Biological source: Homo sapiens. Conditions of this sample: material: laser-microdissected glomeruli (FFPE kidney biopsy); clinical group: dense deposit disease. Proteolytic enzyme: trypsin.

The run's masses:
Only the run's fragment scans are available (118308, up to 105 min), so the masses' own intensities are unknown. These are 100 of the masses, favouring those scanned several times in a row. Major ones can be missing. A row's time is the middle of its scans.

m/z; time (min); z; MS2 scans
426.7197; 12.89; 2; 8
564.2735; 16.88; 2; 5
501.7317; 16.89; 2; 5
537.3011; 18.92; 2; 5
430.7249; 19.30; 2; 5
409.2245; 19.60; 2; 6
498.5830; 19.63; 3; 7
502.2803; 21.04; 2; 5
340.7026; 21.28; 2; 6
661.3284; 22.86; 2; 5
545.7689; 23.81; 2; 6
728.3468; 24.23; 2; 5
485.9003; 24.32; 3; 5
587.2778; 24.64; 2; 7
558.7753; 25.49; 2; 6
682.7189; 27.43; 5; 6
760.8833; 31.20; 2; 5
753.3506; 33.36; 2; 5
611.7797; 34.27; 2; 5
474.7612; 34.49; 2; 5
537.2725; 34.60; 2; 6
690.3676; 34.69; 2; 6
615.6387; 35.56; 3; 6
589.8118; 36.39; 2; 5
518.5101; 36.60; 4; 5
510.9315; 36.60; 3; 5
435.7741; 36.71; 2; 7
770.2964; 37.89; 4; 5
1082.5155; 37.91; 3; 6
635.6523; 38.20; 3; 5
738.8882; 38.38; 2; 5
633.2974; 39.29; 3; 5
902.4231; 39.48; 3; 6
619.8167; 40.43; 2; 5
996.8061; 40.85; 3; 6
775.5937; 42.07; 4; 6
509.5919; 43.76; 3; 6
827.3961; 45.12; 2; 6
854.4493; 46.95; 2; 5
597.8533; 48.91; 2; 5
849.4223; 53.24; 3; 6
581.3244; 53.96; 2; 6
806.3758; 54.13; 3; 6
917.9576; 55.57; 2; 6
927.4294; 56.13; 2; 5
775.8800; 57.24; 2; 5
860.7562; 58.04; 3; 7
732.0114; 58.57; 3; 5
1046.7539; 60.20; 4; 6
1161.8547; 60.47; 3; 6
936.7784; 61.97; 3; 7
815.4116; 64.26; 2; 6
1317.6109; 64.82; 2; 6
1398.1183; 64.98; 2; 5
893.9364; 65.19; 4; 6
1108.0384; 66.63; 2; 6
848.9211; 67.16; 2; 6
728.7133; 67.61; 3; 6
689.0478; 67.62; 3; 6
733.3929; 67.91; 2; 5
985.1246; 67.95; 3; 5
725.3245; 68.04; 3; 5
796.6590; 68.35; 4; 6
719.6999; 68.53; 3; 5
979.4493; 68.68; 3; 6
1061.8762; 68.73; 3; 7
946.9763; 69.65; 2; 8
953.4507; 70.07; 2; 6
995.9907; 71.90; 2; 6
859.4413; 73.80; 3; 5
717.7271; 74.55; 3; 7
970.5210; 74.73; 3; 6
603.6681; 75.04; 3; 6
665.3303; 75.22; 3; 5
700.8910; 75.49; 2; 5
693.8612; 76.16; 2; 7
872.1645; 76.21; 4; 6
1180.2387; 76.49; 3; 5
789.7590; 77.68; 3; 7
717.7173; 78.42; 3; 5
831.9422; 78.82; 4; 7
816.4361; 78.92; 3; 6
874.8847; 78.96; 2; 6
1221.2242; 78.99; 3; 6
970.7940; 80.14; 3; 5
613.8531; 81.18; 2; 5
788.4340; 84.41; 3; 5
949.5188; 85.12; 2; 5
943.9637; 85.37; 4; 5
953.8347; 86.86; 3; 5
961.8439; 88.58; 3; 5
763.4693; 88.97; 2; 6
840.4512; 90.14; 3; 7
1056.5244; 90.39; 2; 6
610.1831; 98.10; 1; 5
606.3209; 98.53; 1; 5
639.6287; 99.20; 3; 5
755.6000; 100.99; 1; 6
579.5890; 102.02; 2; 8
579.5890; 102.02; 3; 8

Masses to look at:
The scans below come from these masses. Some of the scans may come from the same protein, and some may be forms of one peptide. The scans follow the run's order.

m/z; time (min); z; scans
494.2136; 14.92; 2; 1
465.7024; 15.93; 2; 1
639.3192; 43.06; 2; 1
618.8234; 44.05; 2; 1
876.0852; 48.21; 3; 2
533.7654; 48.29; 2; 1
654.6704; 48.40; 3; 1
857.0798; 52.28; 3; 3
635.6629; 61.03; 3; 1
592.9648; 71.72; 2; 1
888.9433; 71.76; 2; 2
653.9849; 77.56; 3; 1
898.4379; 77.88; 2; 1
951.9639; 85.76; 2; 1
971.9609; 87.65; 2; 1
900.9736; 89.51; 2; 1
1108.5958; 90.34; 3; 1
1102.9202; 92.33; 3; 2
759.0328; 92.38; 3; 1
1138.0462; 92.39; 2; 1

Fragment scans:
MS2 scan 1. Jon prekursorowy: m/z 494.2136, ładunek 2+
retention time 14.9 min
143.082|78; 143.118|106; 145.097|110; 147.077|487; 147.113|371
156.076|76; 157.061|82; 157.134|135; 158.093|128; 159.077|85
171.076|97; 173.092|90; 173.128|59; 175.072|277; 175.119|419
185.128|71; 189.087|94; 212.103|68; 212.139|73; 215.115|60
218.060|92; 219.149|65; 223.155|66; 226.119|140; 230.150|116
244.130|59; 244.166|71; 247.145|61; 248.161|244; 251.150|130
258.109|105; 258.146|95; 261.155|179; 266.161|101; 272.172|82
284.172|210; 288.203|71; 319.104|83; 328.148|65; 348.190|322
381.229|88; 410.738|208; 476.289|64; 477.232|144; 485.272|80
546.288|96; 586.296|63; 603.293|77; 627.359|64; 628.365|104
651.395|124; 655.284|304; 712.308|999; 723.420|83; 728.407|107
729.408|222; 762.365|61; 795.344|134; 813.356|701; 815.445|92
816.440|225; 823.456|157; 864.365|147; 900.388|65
Putative IDs:
1. SSTGC[Carbamidomethyl]FSNK	99%
Protein: Plakophilin-1 (PKP1, Q13835)
Fragment annotation: y1 (147.113), y2 (261.155), y3 (348.190), y5 (655.284), y5^2 (328.148), y6 (712.308), y7 (813.356), y8 (900.388), b2 (175.072), y2-NH3 (244.130), y7-H2O (795.344), b2-H2O (157.061), b3-H2O (258.109), a2 (147.077), int(TG) (159.077), int(ST-H2O) (171.076), int(ST) (189.087), int(GC[Carbamidomethyl]) (218.060), int(TGC[Carbamidomethyl]) (319.104)

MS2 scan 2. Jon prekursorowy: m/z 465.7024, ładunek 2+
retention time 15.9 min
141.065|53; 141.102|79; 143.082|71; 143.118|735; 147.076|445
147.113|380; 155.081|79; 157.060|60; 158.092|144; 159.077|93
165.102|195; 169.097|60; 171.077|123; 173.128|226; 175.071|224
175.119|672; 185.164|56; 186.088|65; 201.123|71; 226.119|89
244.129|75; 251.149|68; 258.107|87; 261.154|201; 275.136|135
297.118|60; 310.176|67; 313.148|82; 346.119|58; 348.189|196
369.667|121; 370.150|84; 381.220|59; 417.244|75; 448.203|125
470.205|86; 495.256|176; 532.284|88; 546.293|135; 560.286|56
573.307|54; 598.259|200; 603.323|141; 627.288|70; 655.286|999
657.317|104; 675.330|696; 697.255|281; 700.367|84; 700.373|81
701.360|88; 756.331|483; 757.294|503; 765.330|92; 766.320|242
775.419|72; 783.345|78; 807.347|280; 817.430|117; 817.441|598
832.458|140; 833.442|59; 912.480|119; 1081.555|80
Relative to scan 1, this peptide measures about 57.02 Da lighter. The peaks in common include that scan's b2, y1, y2 and y3. Moved by the same mass: scan 1's y5 to 598.259, y6 to 655.286, y7 to 756.331.
Putative IDs:
1. SSTGCFSNK	99%
Protein: Plakophilin-1 (PKP1, Q13835)
Fragment annotation: y1 (147.113), y2 (261.154), y3 (348.189), y4 (495.256), y5 (598.259), y6 (655.286), y7 (756.331), b2 (175.071), y2-NH3 (244.129), y7-H2O^2 (369.667), b2-H2O (157.060), b3-H2O (258.107), a2 (147.076)

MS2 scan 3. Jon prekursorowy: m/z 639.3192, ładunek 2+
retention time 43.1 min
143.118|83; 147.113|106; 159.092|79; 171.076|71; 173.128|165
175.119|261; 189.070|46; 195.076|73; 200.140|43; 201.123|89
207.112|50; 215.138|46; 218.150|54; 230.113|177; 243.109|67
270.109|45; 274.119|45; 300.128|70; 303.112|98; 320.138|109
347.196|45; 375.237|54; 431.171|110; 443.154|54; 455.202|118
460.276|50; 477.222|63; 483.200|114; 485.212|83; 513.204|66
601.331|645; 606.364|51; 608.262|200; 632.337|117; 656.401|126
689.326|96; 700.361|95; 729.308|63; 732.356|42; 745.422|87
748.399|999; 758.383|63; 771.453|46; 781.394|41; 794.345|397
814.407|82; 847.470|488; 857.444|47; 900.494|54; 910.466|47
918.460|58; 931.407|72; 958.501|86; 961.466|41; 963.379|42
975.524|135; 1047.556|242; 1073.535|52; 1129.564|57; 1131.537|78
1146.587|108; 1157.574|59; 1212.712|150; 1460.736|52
Putative IDs:
1. MGNQVFPEVTR	99%
Protein: Plakophilin-1 (PKP1, Q13835)
Fragment annotation: y1 (175.119), y3 (375.237), y5 (601.331), y6 (748.399), y7 (847.470), y8 (975.524), y10 (1146.587), b2 (189.070), b3 (303.112), b4 (431.171), y8-NH3 (958.501), y10-NH3 (1129.564), int(VT-CO) (173.128), int(VT) (201.123), int(NQ) (243.109), int(GNQ) (300.128)

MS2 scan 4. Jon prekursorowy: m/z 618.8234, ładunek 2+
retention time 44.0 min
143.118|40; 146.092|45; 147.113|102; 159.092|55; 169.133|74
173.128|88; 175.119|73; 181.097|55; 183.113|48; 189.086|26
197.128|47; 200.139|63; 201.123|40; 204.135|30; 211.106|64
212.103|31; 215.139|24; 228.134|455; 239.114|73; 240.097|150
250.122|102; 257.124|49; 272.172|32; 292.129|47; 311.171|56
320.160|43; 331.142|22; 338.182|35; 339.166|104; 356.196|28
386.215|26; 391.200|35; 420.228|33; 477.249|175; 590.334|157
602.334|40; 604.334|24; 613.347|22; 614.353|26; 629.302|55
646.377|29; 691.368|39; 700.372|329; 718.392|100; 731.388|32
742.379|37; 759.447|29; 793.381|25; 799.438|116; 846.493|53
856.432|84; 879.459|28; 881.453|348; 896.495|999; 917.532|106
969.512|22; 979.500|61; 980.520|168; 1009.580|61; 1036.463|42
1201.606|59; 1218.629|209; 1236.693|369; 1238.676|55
Putative IDs:
1. QQVYQLGGICK	99%
Protein: Plakophilin-1 (PKP1, Q13835)
Fragment annotation: y1 (147.113), y2 (250.122), y4 (420.228), y5 (477.249), y6 (590.334), y7 (718.392), y8 (881.453), y9 (980.520), b2 (257.124), b3 (356.196), b2-H2O (239.114), b2-NH3 (240.097), b3-H2O (338.182), b3-NH3 (339.166), b5-H2O (629.302), b8-H2O (856.432), b9-H2O (969.512), int(LGG) (228.134), int(GGIC) (331.142), int(QVY) (391.200)

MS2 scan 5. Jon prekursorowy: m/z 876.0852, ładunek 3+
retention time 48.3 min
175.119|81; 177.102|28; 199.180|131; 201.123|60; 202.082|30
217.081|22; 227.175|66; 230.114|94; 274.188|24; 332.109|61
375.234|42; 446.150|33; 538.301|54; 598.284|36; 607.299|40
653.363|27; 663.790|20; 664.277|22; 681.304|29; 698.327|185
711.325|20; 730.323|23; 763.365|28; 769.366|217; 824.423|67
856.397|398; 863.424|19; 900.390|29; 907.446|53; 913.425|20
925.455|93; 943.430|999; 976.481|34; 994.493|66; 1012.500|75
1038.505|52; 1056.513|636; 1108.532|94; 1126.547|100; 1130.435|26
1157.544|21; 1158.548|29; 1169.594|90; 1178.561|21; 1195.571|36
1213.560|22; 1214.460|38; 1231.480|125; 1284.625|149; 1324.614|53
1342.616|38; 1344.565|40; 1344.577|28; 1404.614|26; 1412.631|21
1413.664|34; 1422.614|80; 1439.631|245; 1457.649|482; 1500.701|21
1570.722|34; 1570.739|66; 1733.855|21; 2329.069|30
Putative IDs:
1. LLTSHTGNTSNSEDILSSAC[Carbamidomethyl]YTVR	99%
Protein: Plakophilin-1 (PKP1, Q13835)
Fragment annotation: y1 (175.119), y2 (274.188), y3 (375.234), y4 (538.301), y5 (698.327), y6 (769.366), y7 (856.397), y8 (943.430), y9 (1056.513), y10 (1169.594), y11 (1284.625), y12 (1413.664), y13 (1500.701), b2 (227.175), b6 (653.363), b8 (824.423), b10 (1012.500), b11 (1126.547), b12^2 (607.299), b13 (1342.616), b14 (1457.649), b15 (1570.739), y5-NH3 (681.304), y9-H2O (1038.505), b10-H2O (994.493), b11-H2O (1108.532), b12-H2O (1195.571), b12-H2O^2 (598.284), b13-H2O (1324.614), b14-H2O (1439.631), a2 (199.180), int(LS) (201.123), int(SN) (202.082), int(SE) (217.081), int(SED) (332.109), int(NSED) (446.150)

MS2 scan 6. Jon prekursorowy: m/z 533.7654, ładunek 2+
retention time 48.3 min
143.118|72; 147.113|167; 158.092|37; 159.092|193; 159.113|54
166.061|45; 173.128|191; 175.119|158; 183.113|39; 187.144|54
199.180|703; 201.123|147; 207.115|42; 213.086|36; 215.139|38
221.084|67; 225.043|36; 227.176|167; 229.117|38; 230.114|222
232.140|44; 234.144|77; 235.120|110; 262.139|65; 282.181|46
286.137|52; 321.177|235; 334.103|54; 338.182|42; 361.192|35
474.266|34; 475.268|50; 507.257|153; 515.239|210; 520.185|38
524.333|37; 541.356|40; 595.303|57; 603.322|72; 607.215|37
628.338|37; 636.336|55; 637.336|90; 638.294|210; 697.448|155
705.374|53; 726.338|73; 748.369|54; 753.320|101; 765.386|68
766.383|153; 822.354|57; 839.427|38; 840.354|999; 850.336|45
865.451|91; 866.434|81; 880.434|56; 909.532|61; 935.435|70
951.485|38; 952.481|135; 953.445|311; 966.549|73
Putative IDs:
1. LLSDMWSSK	99%
Protein: Plakophilin-1 (PKP1, Q13835)
Fragment annotation: y1 (147.113), y2 (234.144), y3 (321.177), y4 (507.257), y5 (638.294), y6 (753.320), y7 (840.354), y8 (953.445), b2 (227.176), y8-H2O (935.435), a2 (199.180), int(LS-CO) (173.128), int(LS-H2O) (183.113), int(LS) (201.123), int(SDMW) (520.185), imm. W (159.092)

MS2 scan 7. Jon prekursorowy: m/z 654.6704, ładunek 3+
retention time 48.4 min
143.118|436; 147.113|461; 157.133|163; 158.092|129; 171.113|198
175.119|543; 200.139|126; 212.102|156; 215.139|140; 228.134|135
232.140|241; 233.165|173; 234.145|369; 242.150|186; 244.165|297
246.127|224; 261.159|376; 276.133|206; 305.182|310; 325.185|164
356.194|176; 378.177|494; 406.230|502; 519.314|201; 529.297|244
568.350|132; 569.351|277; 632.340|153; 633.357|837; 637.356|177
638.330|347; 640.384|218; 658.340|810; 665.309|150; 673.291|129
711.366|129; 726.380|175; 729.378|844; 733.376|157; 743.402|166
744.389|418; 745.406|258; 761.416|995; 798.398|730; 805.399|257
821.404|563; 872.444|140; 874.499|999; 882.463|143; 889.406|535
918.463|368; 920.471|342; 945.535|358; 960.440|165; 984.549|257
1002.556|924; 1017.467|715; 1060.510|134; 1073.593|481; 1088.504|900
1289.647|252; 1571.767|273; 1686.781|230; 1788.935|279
Putative IDs:
1. KDATLEAC[Carbamidomethyl]AGALQNLTASK	99%
Protein: Plakophilin-1 (PKP1, Q13835)
Fragment annotation: y1 (147.113), y2 (234.145), y3 (305.182), y4 (406.230), y5 (519.314), y6 (633.357), y7 (761.416), y8 (874.499), y9 (945.535), y10 (1002.556), y11 (1073.593), b5 (529.297), b6 (658.340), b7 (729.378), b8 (889.406), b9 (960.440), b10 (1017.467), b11 (1088.504), y7-H2O (743.402), y7-NH3 (744.389), y10-H2O (984.549), b7-H2O (711.366), a11 (1060.510), int(NL-CO) (200.139), int(TL) (215.139), int(NL) (228.134), int(LQ) (242.150), int(LQN) (356.194)

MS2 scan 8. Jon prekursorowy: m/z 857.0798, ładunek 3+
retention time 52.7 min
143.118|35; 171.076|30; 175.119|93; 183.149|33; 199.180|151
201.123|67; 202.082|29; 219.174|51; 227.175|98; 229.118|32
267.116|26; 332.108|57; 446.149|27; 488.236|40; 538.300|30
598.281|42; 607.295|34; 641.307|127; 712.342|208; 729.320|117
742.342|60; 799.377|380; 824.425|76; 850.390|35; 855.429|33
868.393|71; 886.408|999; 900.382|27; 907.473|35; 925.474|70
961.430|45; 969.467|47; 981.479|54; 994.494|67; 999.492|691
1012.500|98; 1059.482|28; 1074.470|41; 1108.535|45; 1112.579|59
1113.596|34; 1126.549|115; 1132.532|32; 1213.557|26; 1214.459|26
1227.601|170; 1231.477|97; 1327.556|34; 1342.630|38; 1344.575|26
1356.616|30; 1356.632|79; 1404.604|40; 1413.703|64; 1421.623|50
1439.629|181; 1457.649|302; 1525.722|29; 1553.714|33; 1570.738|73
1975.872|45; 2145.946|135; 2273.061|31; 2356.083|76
Compared with scan 5, the neutral mass is about 57.02 Da lighter. Recurring here: scan 5's b10, b11, b12^2, b13, b14, b15, y1 and y4. Moved by the same mass: scan 5's y5 to 641.307, y6 to 712.342, y7 to 799.377, y8 to 886.408, y9 to 999.492.
Putative IDs:
1. LLTSHTGNTSNSEDILSSACYTVR	99%
Protein: Plakophilin-1 (PKP1, Q13835)
Fragment annotation: y1 (175.119), y4 (538.300), y5 (641.307), y6 (712.342), y7 (799.377), y8 (886.408), y9 (999.492), y10 (1112.579), y11 (1227.601), y12 (1356.632), b2 (227.175), b8 (824.425), b9 (925.474), b10 (1012.500), b11 (1126.549), b12^2 (607.295), b13 (1342.630), b14 (1457.649), b15 (1570.738), y8-H2O (868.393), y9-H2O (981.479), b10-H2O (994.494), b11-H2O (1108.535), b14-H2O (1439.629), b15-NH3 (1553.714), a2 (199.180), int(LS) (201.123), int(SN) (202.082), int(DI) (229.118), int(SED) (332.108), int(NSED) (446.149)

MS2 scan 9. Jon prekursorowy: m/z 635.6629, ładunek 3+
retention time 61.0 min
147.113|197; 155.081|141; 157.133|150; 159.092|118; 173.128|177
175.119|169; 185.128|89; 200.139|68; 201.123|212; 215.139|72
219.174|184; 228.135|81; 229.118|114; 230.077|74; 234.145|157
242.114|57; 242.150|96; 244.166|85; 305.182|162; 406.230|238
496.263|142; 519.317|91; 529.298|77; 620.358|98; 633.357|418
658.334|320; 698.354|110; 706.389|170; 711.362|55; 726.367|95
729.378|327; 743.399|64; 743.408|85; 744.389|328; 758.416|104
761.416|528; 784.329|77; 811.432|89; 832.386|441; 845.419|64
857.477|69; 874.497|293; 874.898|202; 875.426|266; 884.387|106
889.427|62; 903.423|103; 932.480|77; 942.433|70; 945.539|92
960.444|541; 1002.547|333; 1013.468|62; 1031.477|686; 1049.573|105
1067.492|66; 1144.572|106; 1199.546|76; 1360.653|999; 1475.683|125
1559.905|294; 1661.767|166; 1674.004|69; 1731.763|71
Relative to scan 7, the neutral mass is about 57.02 Da lighter. The peaks in common include that scan's y2, y3, y4, y5, y6, y7, y8 and y9. Shifted by that mass: scan 7's b8 to 832.386, b9 to 903.423, b10 to 960.444, b11 to 1031.477.
Putative IDs:
1. KDATLEACAGALQNLTASK	99%
Protein: Plakophilin-1 (PKP1, Q13835)
Fragment annotation: y1 (147.113), y2 (234.145), y3 (305.182), y4 (406.230), y5 (519.317), y6 (633.357), y7 (761.416), y8 (874.497), y9 (945.539), b5 (529.298), b6 (658.334), b7 (729.378), b8 (832.386), b9 (903.423), b10 (960.444), b11 (1031.477), b12 (1144.572), y7-H2O (743.408), y7-NH3 (744.389), y8-NH3 (857.477), b7-H2O (711.362), b10-H2O (942.433), b11-H2O (1013.468), a9 (875.426), int(AL-CO) (157.133), int(AL) (185.128), int(NL-CO) (200.139), int(TL) (215.139), int(NL) (228.135), int(LQ) (242.150)

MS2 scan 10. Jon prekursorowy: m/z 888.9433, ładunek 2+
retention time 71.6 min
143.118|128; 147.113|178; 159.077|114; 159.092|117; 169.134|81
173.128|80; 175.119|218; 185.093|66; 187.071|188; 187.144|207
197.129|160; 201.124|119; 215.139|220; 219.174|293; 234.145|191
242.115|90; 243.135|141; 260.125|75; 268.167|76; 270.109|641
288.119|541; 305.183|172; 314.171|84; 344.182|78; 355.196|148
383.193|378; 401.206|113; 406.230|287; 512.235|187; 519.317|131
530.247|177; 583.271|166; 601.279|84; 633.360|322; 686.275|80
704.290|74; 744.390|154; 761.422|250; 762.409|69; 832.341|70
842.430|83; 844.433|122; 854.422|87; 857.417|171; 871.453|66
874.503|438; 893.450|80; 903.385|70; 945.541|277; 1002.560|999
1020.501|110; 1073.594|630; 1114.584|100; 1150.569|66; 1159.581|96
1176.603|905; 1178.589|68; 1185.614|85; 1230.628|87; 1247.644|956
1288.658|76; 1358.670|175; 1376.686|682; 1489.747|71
Against scan 9, the neutral mass is about 128.09 Da lighter. Recurring here: that scan's y2, y3, y4, y5, y6, y7, y8 and y9. Shifted by that mass: that scan's b5 to 401.206 (b4 here), b6 to 530.247 (b5 here), b7 to 601.279 (b6 here), b8 to 704.290 (b7 here), b10 to 832.341 (b9 here).
Putative IDs:
1. DATLEACAGALQNLTASK	99%
Protein: Plakophilin-1 (PKP1, Q13835)
Fragment annotation: y1 (147.113), y2 (234.145), y3 (305.183), y4 (406.230), y5 (519.317), y6 (633.360), y7 (761.422), y8 (874.503), y9 (945.541), y10 (1002.560), y11 (1073.594), y12 (1176.603), y13 (1247.644), y14 (1376.686), y15 (1489.747), b2 (187.071), b3 (288.119), b4 (401.206), b5 (530.247), b6 (601.279), b7 (704.290), b9 (832.341), b10 (903.385), y7-NH3 (744.390), y12-NH3 (1159.581), y13-NH3 (1230.628), y14-H2O (1358.670), b3-H2O (270.109), b4-H2O (383.193), b5-H2O (512.235), b6-H2O (583.271), b7-H2O (686.275), a2 (159.077), a3 (260.125), int(TL-CO) (187.144), int(TL-H2O) (197.129), int(TL) (215.139), int(LE) (243.135), int(LEA) (314.171), int(TLE) (344.182)

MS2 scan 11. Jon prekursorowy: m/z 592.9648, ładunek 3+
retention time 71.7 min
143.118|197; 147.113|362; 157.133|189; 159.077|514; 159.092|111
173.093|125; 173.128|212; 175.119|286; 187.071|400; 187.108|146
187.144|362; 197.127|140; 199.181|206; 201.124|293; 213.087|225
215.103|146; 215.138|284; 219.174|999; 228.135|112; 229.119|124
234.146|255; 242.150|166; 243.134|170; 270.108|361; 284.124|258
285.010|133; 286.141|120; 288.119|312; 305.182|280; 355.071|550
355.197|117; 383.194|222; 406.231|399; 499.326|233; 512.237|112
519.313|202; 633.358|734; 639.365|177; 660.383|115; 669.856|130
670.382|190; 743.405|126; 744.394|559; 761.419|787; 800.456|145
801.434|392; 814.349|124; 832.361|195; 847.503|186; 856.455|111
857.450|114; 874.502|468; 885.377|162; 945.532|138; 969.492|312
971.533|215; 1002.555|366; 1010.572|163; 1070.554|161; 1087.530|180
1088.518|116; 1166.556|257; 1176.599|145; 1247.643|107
The same neutral mass as scan 10, in a different charge state and at about the same time. Recurring here: scan 10's y5, y6, y7, y8, y9, y10, y12 and y13.
Putative IDs:
1. DATLEACAGALQNLTASK	99%
Protein: Plakophilin-1 (PKP1, Q13835)
Fragment annotation: y1 (147.113), y2 (234.146), y3 (305.182), y4 (406.231), y5 (519.313), y6 (633.358), y7 (761.419), y8 (874.502), y9 (945.532), y10 (1002.555), y12 (1176.599), y13 (1247.643), b2 (187.071), b3 (288.119), b9 (832.361), y7-H2O (743.405), y7-NH3 (744.394), b3-H2O (270.108), b4-H2O (383.194), b5-H2O (512.237), b9-H2O (814.349), b10-H2O (885.377), a2 (159.077), int(AT) (173.093), int(TL-CO) (187.144), int(TL-H2O) (197.127), int(TL) (215.138), int(NL) (228.135), int(LQ) (242.150), int(LE) (243.134)

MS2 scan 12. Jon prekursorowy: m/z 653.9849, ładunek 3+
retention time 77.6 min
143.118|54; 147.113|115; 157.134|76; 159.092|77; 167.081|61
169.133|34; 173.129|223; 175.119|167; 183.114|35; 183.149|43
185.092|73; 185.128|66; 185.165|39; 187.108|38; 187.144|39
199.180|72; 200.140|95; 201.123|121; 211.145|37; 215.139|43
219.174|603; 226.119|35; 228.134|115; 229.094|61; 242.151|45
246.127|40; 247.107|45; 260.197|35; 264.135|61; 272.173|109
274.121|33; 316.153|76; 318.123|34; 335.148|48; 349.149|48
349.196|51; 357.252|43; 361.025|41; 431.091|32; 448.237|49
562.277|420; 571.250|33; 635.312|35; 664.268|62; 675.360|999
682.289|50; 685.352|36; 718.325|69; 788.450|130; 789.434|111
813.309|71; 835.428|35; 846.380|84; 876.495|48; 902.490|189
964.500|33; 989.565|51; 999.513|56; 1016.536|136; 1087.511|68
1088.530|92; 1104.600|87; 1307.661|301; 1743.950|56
Putative IDs:
1. QYFSSSMLNNIINLC[Carbamidomethyl]R	99%
Protein: Plakophilin-1 (PKP1, Q13835)
Fragment annotation: y1 (175.119), y2 (335.148), y3 (448.237), y4 (562.277), y5 (675.360), y6 (788.450), y7 (902.490), y8 (1016.536), y2-NH3 (318.123), y8-NH3 (999.513), b2-H2O (274.121), b6-H2O (682.289), b7-H2O (813.309), a2 (264.135)

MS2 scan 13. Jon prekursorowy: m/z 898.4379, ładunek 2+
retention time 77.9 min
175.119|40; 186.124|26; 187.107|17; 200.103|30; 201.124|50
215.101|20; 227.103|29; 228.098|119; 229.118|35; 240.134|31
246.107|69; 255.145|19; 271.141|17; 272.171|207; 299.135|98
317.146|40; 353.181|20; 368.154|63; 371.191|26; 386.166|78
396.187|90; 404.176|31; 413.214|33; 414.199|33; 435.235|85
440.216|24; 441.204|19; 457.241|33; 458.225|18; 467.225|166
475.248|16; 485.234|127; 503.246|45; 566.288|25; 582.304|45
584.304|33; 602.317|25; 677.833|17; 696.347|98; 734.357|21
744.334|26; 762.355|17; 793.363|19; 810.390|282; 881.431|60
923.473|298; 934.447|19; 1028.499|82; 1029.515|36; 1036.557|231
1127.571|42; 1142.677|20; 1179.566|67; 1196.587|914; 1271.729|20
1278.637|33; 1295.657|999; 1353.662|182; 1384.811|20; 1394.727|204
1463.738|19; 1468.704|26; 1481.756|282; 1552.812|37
Putative IDs:
1. EVVDPEVFFNATGCLR	90%
Protein: Plakophilin-1 (PKP1, Q13835)
Fragment annotation: y1 (175.119), y7 (734.357), y8 (881.431), y9 (1028.499), y10 (1127.571), y12 (1353.662), b2 (229.118), a2 (201.124)

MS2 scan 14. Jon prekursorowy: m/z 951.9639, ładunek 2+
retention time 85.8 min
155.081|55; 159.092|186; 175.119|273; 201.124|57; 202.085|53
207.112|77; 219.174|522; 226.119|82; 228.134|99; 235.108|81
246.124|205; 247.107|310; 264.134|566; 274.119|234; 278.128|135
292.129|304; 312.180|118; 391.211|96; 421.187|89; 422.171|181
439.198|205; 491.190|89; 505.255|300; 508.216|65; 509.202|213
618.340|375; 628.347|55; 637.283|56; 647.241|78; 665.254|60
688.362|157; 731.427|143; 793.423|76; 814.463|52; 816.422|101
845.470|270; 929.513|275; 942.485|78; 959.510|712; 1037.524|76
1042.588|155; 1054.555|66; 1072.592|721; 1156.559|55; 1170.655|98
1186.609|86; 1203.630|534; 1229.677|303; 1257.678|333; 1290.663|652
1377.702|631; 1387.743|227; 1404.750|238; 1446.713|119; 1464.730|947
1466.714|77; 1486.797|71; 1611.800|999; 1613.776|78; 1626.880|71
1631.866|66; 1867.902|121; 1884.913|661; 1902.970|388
Relative to scan 12, this peptide measures about 57.02 Da lighter. Recurring here: that scan's y1. Shifted by that mass: that scan's y2 to 278.128, y3 to 391.211, y4 to 505.255, y5 to 618.340, y6 to 731.427.
Putative IDs:
1. QYFSSSMLNNIINLCR	99%
Protein: Plakophilin-1 (PKP1, Q13835)
Fragment annotation: y1 (175.119), y2 (278.128), y3 (391.211), y4 (505.255), y5 (618.340), y6 (731.427), y7 (845.470), y8 (959.510), y9 (1072.592), y10 (1203.630), y11 (1290.663), y12 (1377.702), y13 (1464.730), y14 (1611.800), b2 (292.129), b3 (439.198), y8-NH3 (942.485), y10-NH3 (1186.609), y13-H2O (1446.713), b2-H2O (274.119), b3-H2O (421.187), b3-NH3 (422.171), b4-H2O (508.216), b4-NH3 (509.202), a2 (264.134), int(FS-CO) (207.112), int(LN) (228.134), int(FS) (235.108)

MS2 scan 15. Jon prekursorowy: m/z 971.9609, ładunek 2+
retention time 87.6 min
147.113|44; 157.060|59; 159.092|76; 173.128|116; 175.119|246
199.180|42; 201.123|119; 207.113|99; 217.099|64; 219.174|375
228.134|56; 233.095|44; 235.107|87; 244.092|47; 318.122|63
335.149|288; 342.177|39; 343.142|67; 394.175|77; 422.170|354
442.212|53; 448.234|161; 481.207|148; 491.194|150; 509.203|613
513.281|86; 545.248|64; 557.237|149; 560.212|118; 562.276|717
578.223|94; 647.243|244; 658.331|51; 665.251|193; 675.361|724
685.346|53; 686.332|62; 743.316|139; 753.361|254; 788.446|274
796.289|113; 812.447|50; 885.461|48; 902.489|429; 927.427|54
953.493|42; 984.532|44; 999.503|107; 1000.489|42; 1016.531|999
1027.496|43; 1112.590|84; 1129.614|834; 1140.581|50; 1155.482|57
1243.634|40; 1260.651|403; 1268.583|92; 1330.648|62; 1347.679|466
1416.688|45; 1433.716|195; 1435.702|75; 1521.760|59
Against scan 12, this peptide measures about 17.03 Da lighter. The peaks in common include scan 12's y1, y2, y3, y4, y5, y6, y7 and y8.
Putative IDs:
1. [Gln->pyro-Glu]-QYFSSSMLNNIINLC[Carbamidomethyl]R	99%
Protein: Plakophilin-1 (PKP1, Q13835)
Fragment annotation: y1 (175.119), y2 (335.149), y3 (448.234), y4 (562.276), y5 (675.361), y6 (788.446), y7 (902.489), y8 (1016.531), y9 (1129.614), y10 (1260.651), y11 (1347.679), y13 (1521.760), b3 (422.170), b4 (509.203), b10 (1155.482), y2-NH3 (318.122), y4-NH3 (545.248), y5-NH3 (658.331), y7-NH3 (885.461), y8-NH3 (999.503), y9-NH3 (1112.590), y10-NH3 (1243.634), y11-NH3 (1330.648), b4-H2O (491.194), b5-H2O (578.223), b6-H2O (665.251), b7-H2O (796.289), a3 (394.175), a4 (481.207), int(FS-CO) (207.113), int(LN) (228.134), int(FS) (235.107), int(LNN) (342.177)

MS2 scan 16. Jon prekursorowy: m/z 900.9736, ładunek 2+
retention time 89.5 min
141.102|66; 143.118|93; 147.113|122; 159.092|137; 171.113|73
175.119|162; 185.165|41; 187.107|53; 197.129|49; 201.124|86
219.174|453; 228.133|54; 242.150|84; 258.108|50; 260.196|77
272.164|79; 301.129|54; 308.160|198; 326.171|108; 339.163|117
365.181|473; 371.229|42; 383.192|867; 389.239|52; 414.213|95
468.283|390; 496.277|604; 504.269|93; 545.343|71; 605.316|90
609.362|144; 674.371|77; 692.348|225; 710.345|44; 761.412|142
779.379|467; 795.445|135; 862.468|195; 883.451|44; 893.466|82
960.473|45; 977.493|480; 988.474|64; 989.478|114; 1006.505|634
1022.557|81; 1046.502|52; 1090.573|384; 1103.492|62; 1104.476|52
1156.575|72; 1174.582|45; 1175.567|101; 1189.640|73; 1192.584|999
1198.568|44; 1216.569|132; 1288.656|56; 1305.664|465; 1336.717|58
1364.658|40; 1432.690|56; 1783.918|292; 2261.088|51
Putative IDs:
1. [Gln->pyro-Glu]-QLTGLLWNLSSTDELK	99%
Protein: Plakophilin-1 (PKP1, Q13835)
Fragment annotation: y1 (147.113), y2 (260.196), y3 (389.239), y4 (504.269), y5 (605.316), y6 (692.348), y7 (779.379), y9 (1006.505), y10 (1192.584), y11 (1305.664), b3 (326.171), b4 (383.192), b5 (496.277), b6 (609.362), b7 (795.445), b9 (1022.557), y3-H2O (371.229), y9-NH3 (989.478), y10-H2O (1174.582), y10-NH3 (1175.567), y11-NH3 (1288.656), b3-H2O (308.160), b4-H2O (365.181), a2 (197.129), a5 (468.283), int(GL-CO) (143.118), int(GL) (171.113), int(LS) (201.124), int(NL) (228.133), int(WN) (301.129), int(LWN) (414.213), imm. W (159.092)

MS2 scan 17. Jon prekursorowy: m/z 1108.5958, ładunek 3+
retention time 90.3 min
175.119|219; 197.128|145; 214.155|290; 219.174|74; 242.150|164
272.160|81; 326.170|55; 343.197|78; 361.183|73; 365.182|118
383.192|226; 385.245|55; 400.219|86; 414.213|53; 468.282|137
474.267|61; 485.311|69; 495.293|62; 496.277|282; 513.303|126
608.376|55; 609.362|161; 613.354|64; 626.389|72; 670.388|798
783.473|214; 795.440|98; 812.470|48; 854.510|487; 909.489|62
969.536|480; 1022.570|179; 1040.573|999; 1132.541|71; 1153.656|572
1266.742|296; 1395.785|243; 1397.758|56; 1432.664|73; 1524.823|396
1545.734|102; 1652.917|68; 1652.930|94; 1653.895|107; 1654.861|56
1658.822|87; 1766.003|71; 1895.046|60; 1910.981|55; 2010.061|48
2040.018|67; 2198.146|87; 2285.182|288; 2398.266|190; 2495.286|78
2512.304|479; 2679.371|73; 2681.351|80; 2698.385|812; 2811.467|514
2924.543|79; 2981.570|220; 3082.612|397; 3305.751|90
Putative IDs:
1. QLTGLLWNLSSTDELKEELIADALPVLADR	99%
Protein: Plakophilin-1 (PKP1, Q13835)
Fragment annotation: y1 (175.119), y3 (361.183), y4 (474.267), y6 (670.388), y7 (783.473), y8 (854.510), y9 (969.536), y10 (1040.573), y11 (1153.656), y12 (1266.742), y13 (1395.785), y14 (1524.823), y15 (1652.917), y16 (1766.003), y17 (1895.046), y18 (2010.061), y20 (2198.146), y21 (2285.182), y22 (2398.266), y23 (2512.304), y24 (2698.385), y25 (2811.467), y26 (2924.543), y27 (2981.570), y28 (3082.612), b2 (242.150), b3 (343.197), b4 (400.219), b5 (513.303), b6 (626.389), b7 (812.470), y23-NH3 (2495.286), y24-NH3 (2681.351), b3-NH3 (326.170), b4-NH3 (383.192), b5-H2O (495.293), b5-NH3 (496.277), b6-H2O (608.376), b6-NH3 (609.362), b7-NH3 (795.440), b8-NH3 (909.489), b9-NH3 (1022.570), b17-H2O (1910.981), b18-H2O (2040.018), a2 (214.155), a5 (485.311), int(PV) (197.128), int(LTG) (272.160), int(LTGL) (385.245), int(LWN) (414.213)

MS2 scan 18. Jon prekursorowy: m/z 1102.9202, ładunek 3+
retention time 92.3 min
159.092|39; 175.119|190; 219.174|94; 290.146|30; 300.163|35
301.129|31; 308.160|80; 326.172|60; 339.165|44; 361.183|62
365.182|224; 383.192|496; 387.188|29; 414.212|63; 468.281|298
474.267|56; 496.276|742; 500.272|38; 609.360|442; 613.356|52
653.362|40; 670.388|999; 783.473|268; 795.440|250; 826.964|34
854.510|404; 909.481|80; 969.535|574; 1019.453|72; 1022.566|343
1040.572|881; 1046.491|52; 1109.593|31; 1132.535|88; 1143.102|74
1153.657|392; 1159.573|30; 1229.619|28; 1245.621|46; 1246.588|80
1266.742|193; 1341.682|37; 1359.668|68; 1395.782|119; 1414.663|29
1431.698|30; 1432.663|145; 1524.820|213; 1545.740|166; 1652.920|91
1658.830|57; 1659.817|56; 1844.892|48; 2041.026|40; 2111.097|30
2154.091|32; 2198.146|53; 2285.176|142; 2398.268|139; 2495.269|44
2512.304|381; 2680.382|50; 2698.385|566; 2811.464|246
Relative to scan 17, the neutral mass is about 17.03 Da lighter. The peaks in common include scan 17's y14, y15, y20, y21, y22, y23, y24 and y25. Shifted by that mass: that scan's b3 to 326.172, b4 to 383.192, b5 to 496.276, b6 to 609.360, b7 to 795.440.
Putative IDs:
1. [Gln->pyro-Glu]-QLTGLLWNLSSTDELKEELIADALPVLADR	99%
Protein: Plakophilin-1 (PKP1, Q13835)
Fragment annotation: y1 (175.119), y2 (290.146), y3 (361.183), y4 (474.267), y6 (670.388), y7 (783.473), y8 (854.510), y9 (969.535), y10 (1040.572), y11 (1153.657), y12 (1266.742), y13 (1395.782), y14 (1524.820), y15 (1652.920), y15^2 (826.964), y20 (2198.146), y21 (2285.176), y21^2 (1143.102), y22 (2398.268), y23 (2512.304), y24 (2698.385), y25 (2811.464), b3 (326.172), b4 (383.192), b5 (496.276), b6 (609.360), b7 (795.440), b8 (909.481), b9 (1022.566), b10 (1109.593), b18 (2041.026), b19 (2154.091), y6-NH3 (653.362), y23-NH3 (2495.269), y24-H2O (2680.382), b3-H2O (308.160), b4-H2O (365.182), a5 (468.281), int(WN) (301.129), int(KEE) (387.188), int(LWN) (414.212), int(ELKE) (500.272), imm. W (159.092)

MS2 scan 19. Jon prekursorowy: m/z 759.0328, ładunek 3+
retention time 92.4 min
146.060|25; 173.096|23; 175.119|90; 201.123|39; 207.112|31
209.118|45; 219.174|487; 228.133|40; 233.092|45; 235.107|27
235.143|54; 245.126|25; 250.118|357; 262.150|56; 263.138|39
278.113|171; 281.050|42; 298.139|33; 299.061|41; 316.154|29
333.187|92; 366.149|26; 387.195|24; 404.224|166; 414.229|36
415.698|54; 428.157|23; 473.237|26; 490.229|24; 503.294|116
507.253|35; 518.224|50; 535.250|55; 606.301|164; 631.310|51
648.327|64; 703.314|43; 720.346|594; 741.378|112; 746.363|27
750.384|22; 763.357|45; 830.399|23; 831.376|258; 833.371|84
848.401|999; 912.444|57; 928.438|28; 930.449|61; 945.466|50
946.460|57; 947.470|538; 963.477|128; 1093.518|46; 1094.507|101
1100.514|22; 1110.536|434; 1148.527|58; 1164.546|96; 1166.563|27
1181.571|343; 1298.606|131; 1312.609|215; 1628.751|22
Putative IDs:
1. NYSGLIDSLMAYVQNCVAASR	99%
Protein: Plakophilin-1 (PKP1, Q13835)
Fragment annotation: y1 (175.119), y2 (262.150), y3 (333.187), y4 (404.224), y5 (503.294), y6 (606.301), y7 (720.346), y8 (848.401), y9 (947.470), y10 (1110.536), y11 (1181.571), y12 (1312.609), b2 (278.113), b5 (535.250), b6 (648.327), b7 (763.357), b9 (963.477), b10 (1094.507), y2-NH3 (245.126), y4-NH3 (387.195), y7-NH3 (703.314), y8-H2O (830.399), y8-NH3 (831.376), y8-H2O^2 (415.698), y9-NH3 (930.449), y11-NH3 (1164.546), b5-NH3 (518.224), b6-NH3 (631.310), b8-NH3 (833.371), b9-H2O (945.466), b11-NH3 (1148.527), a2 (250.118), a5 (507.253), int(SL) (201.123), int(AY-CO) (207.112), int(VQ) (228.133), int(AY) (235.107), int(YV-CO) (235.143), int(YV) (263.138), int(MAY) (366.149)

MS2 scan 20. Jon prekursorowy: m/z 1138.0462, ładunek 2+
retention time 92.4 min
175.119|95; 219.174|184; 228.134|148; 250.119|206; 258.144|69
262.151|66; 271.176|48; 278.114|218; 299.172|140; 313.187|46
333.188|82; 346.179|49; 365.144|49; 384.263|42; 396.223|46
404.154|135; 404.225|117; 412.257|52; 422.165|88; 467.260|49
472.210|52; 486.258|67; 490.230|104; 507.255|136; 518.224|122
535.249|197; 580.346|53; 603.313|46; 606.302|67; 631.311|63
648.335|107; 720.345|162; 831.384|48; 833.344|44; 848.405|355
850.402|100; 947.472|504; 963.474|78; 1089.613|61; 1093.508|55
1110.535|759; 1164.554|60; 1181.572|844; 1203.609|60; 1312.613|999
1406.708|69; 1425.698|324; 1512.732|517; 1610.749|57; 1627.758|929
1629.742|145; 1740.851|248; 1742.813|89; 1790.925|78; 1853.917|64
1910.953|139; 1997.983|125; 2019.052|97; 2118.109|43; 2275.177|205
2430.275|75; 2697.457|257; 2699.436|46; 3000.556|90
The same neutral mass as scan 19, in a different charge state and at about the same time. Recurring here: scan 19's y4, y6, y7, y8, y9, y10, y11 and y12.
Putative IDs:
1. NYSGLIDSLMAYVQNCVAASR	99%
Protein: Plakophilin-1 (PKP1, Q13835)
Fragment annotation: y1 (175.119), y2 (262.151), y3 (333.188), y4 (404.225), y6 (606.302), y7 (720.345), y8 (848.405), y9 (947.472), y10 (1110.535), y11 (1181.572), y12 (1312.613), y13 (1425.698), y14 (1512.732), y15 (1627.758), y16 (1740.851), y17 (1853.917), y18 (1910.953), y19 (1997.983), b2 (278.114), b3 (365.144), b4 (422.165), b5 (535.249), b6 (648.335), b8 (850.402), b9 (963.474), y8-NH3 (831.384), y10-NH3 (1093.508), y11-NH3 (1164.554), b4-H2O (404.154), b5-NH3 (518.224), b6-NH3 (631.311), a2 (250.119), a5 (507.255), int(VQ) (228.134), int(SGL) (258.144)

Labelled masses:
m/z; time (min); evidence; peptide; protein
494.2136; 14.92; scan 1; SSTGC[Carbamidomethyl]FSNK; PKP1
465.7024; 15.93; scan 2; SSTGCFSNK; PKP1
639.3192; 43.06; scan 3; MGNQVFPEVTR; PKP1
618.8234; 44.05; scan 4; QQVYQLGGICK; PKP1
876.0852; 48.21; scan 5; LLTSHTGNTSNSEDILSSAC[Carbamidomethyl]YTVR; PKP1
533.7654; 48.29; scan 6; LLSDMWSSK; PKP1
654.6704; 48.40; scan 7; KDATLEAC[Carbamidomethyl]AGALQNLTASK; PKP1
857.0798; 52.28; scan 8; LLTSHTGNTSNSEDILSSACYTVR; PKP1
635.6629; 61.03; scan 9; KDATLEACAGALQNLTASK; PKP1
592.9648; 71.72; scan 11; DATLEACAGALQNLTASK; PKP1
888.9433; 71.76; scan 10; DATLEACAGALQNLTASK; PKP1
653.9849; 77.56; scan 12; QYFSSSMLNNIINLC[Carbamidomethyl]R; PKP1
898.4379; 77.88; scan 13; EVVDPEVFFNATGCLR; PKP1
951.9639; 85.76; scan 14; QYFSSSMLNNIINLCR; PKP1
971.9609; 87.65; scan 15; [Gln->pyro-Glu]-QYFSSSMLNNIINLC[Carbamidomethyl]R; PKP1
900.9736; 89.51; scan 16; [Gln->pyro-Glu]-QLTGLLWNLSSTDELK; PKP1
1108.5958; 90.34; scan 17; QLTGLLWNLSSTDELKEELIADALPVLADR; PKP1
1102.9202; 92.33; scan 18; [Gln->pyro-Glu]-QLTGLLWNLSSTDELKEELIADALPVLADR; PKP1
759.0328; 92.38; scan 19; NYSGLIDSLMAYVQNCVAASR; PKP1
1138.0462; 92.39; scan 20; NYSGLIDSLMAYVQNCVAASR; PKP1

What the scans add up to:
- Scans 1, 2, 3, 4, 5, 6, 7, 8, 9, 10, 11, 12, 13, 14, 15, 16, 17, 18, 19 and 20: 12 peptides of Plakophilin-1 (PKP1, Q13835). These scans cover residues 281-291, 349-378, 396-411, 446-466, 509-517, 561-579, 632-666, 678-693 and 707-715 of its 747 residues.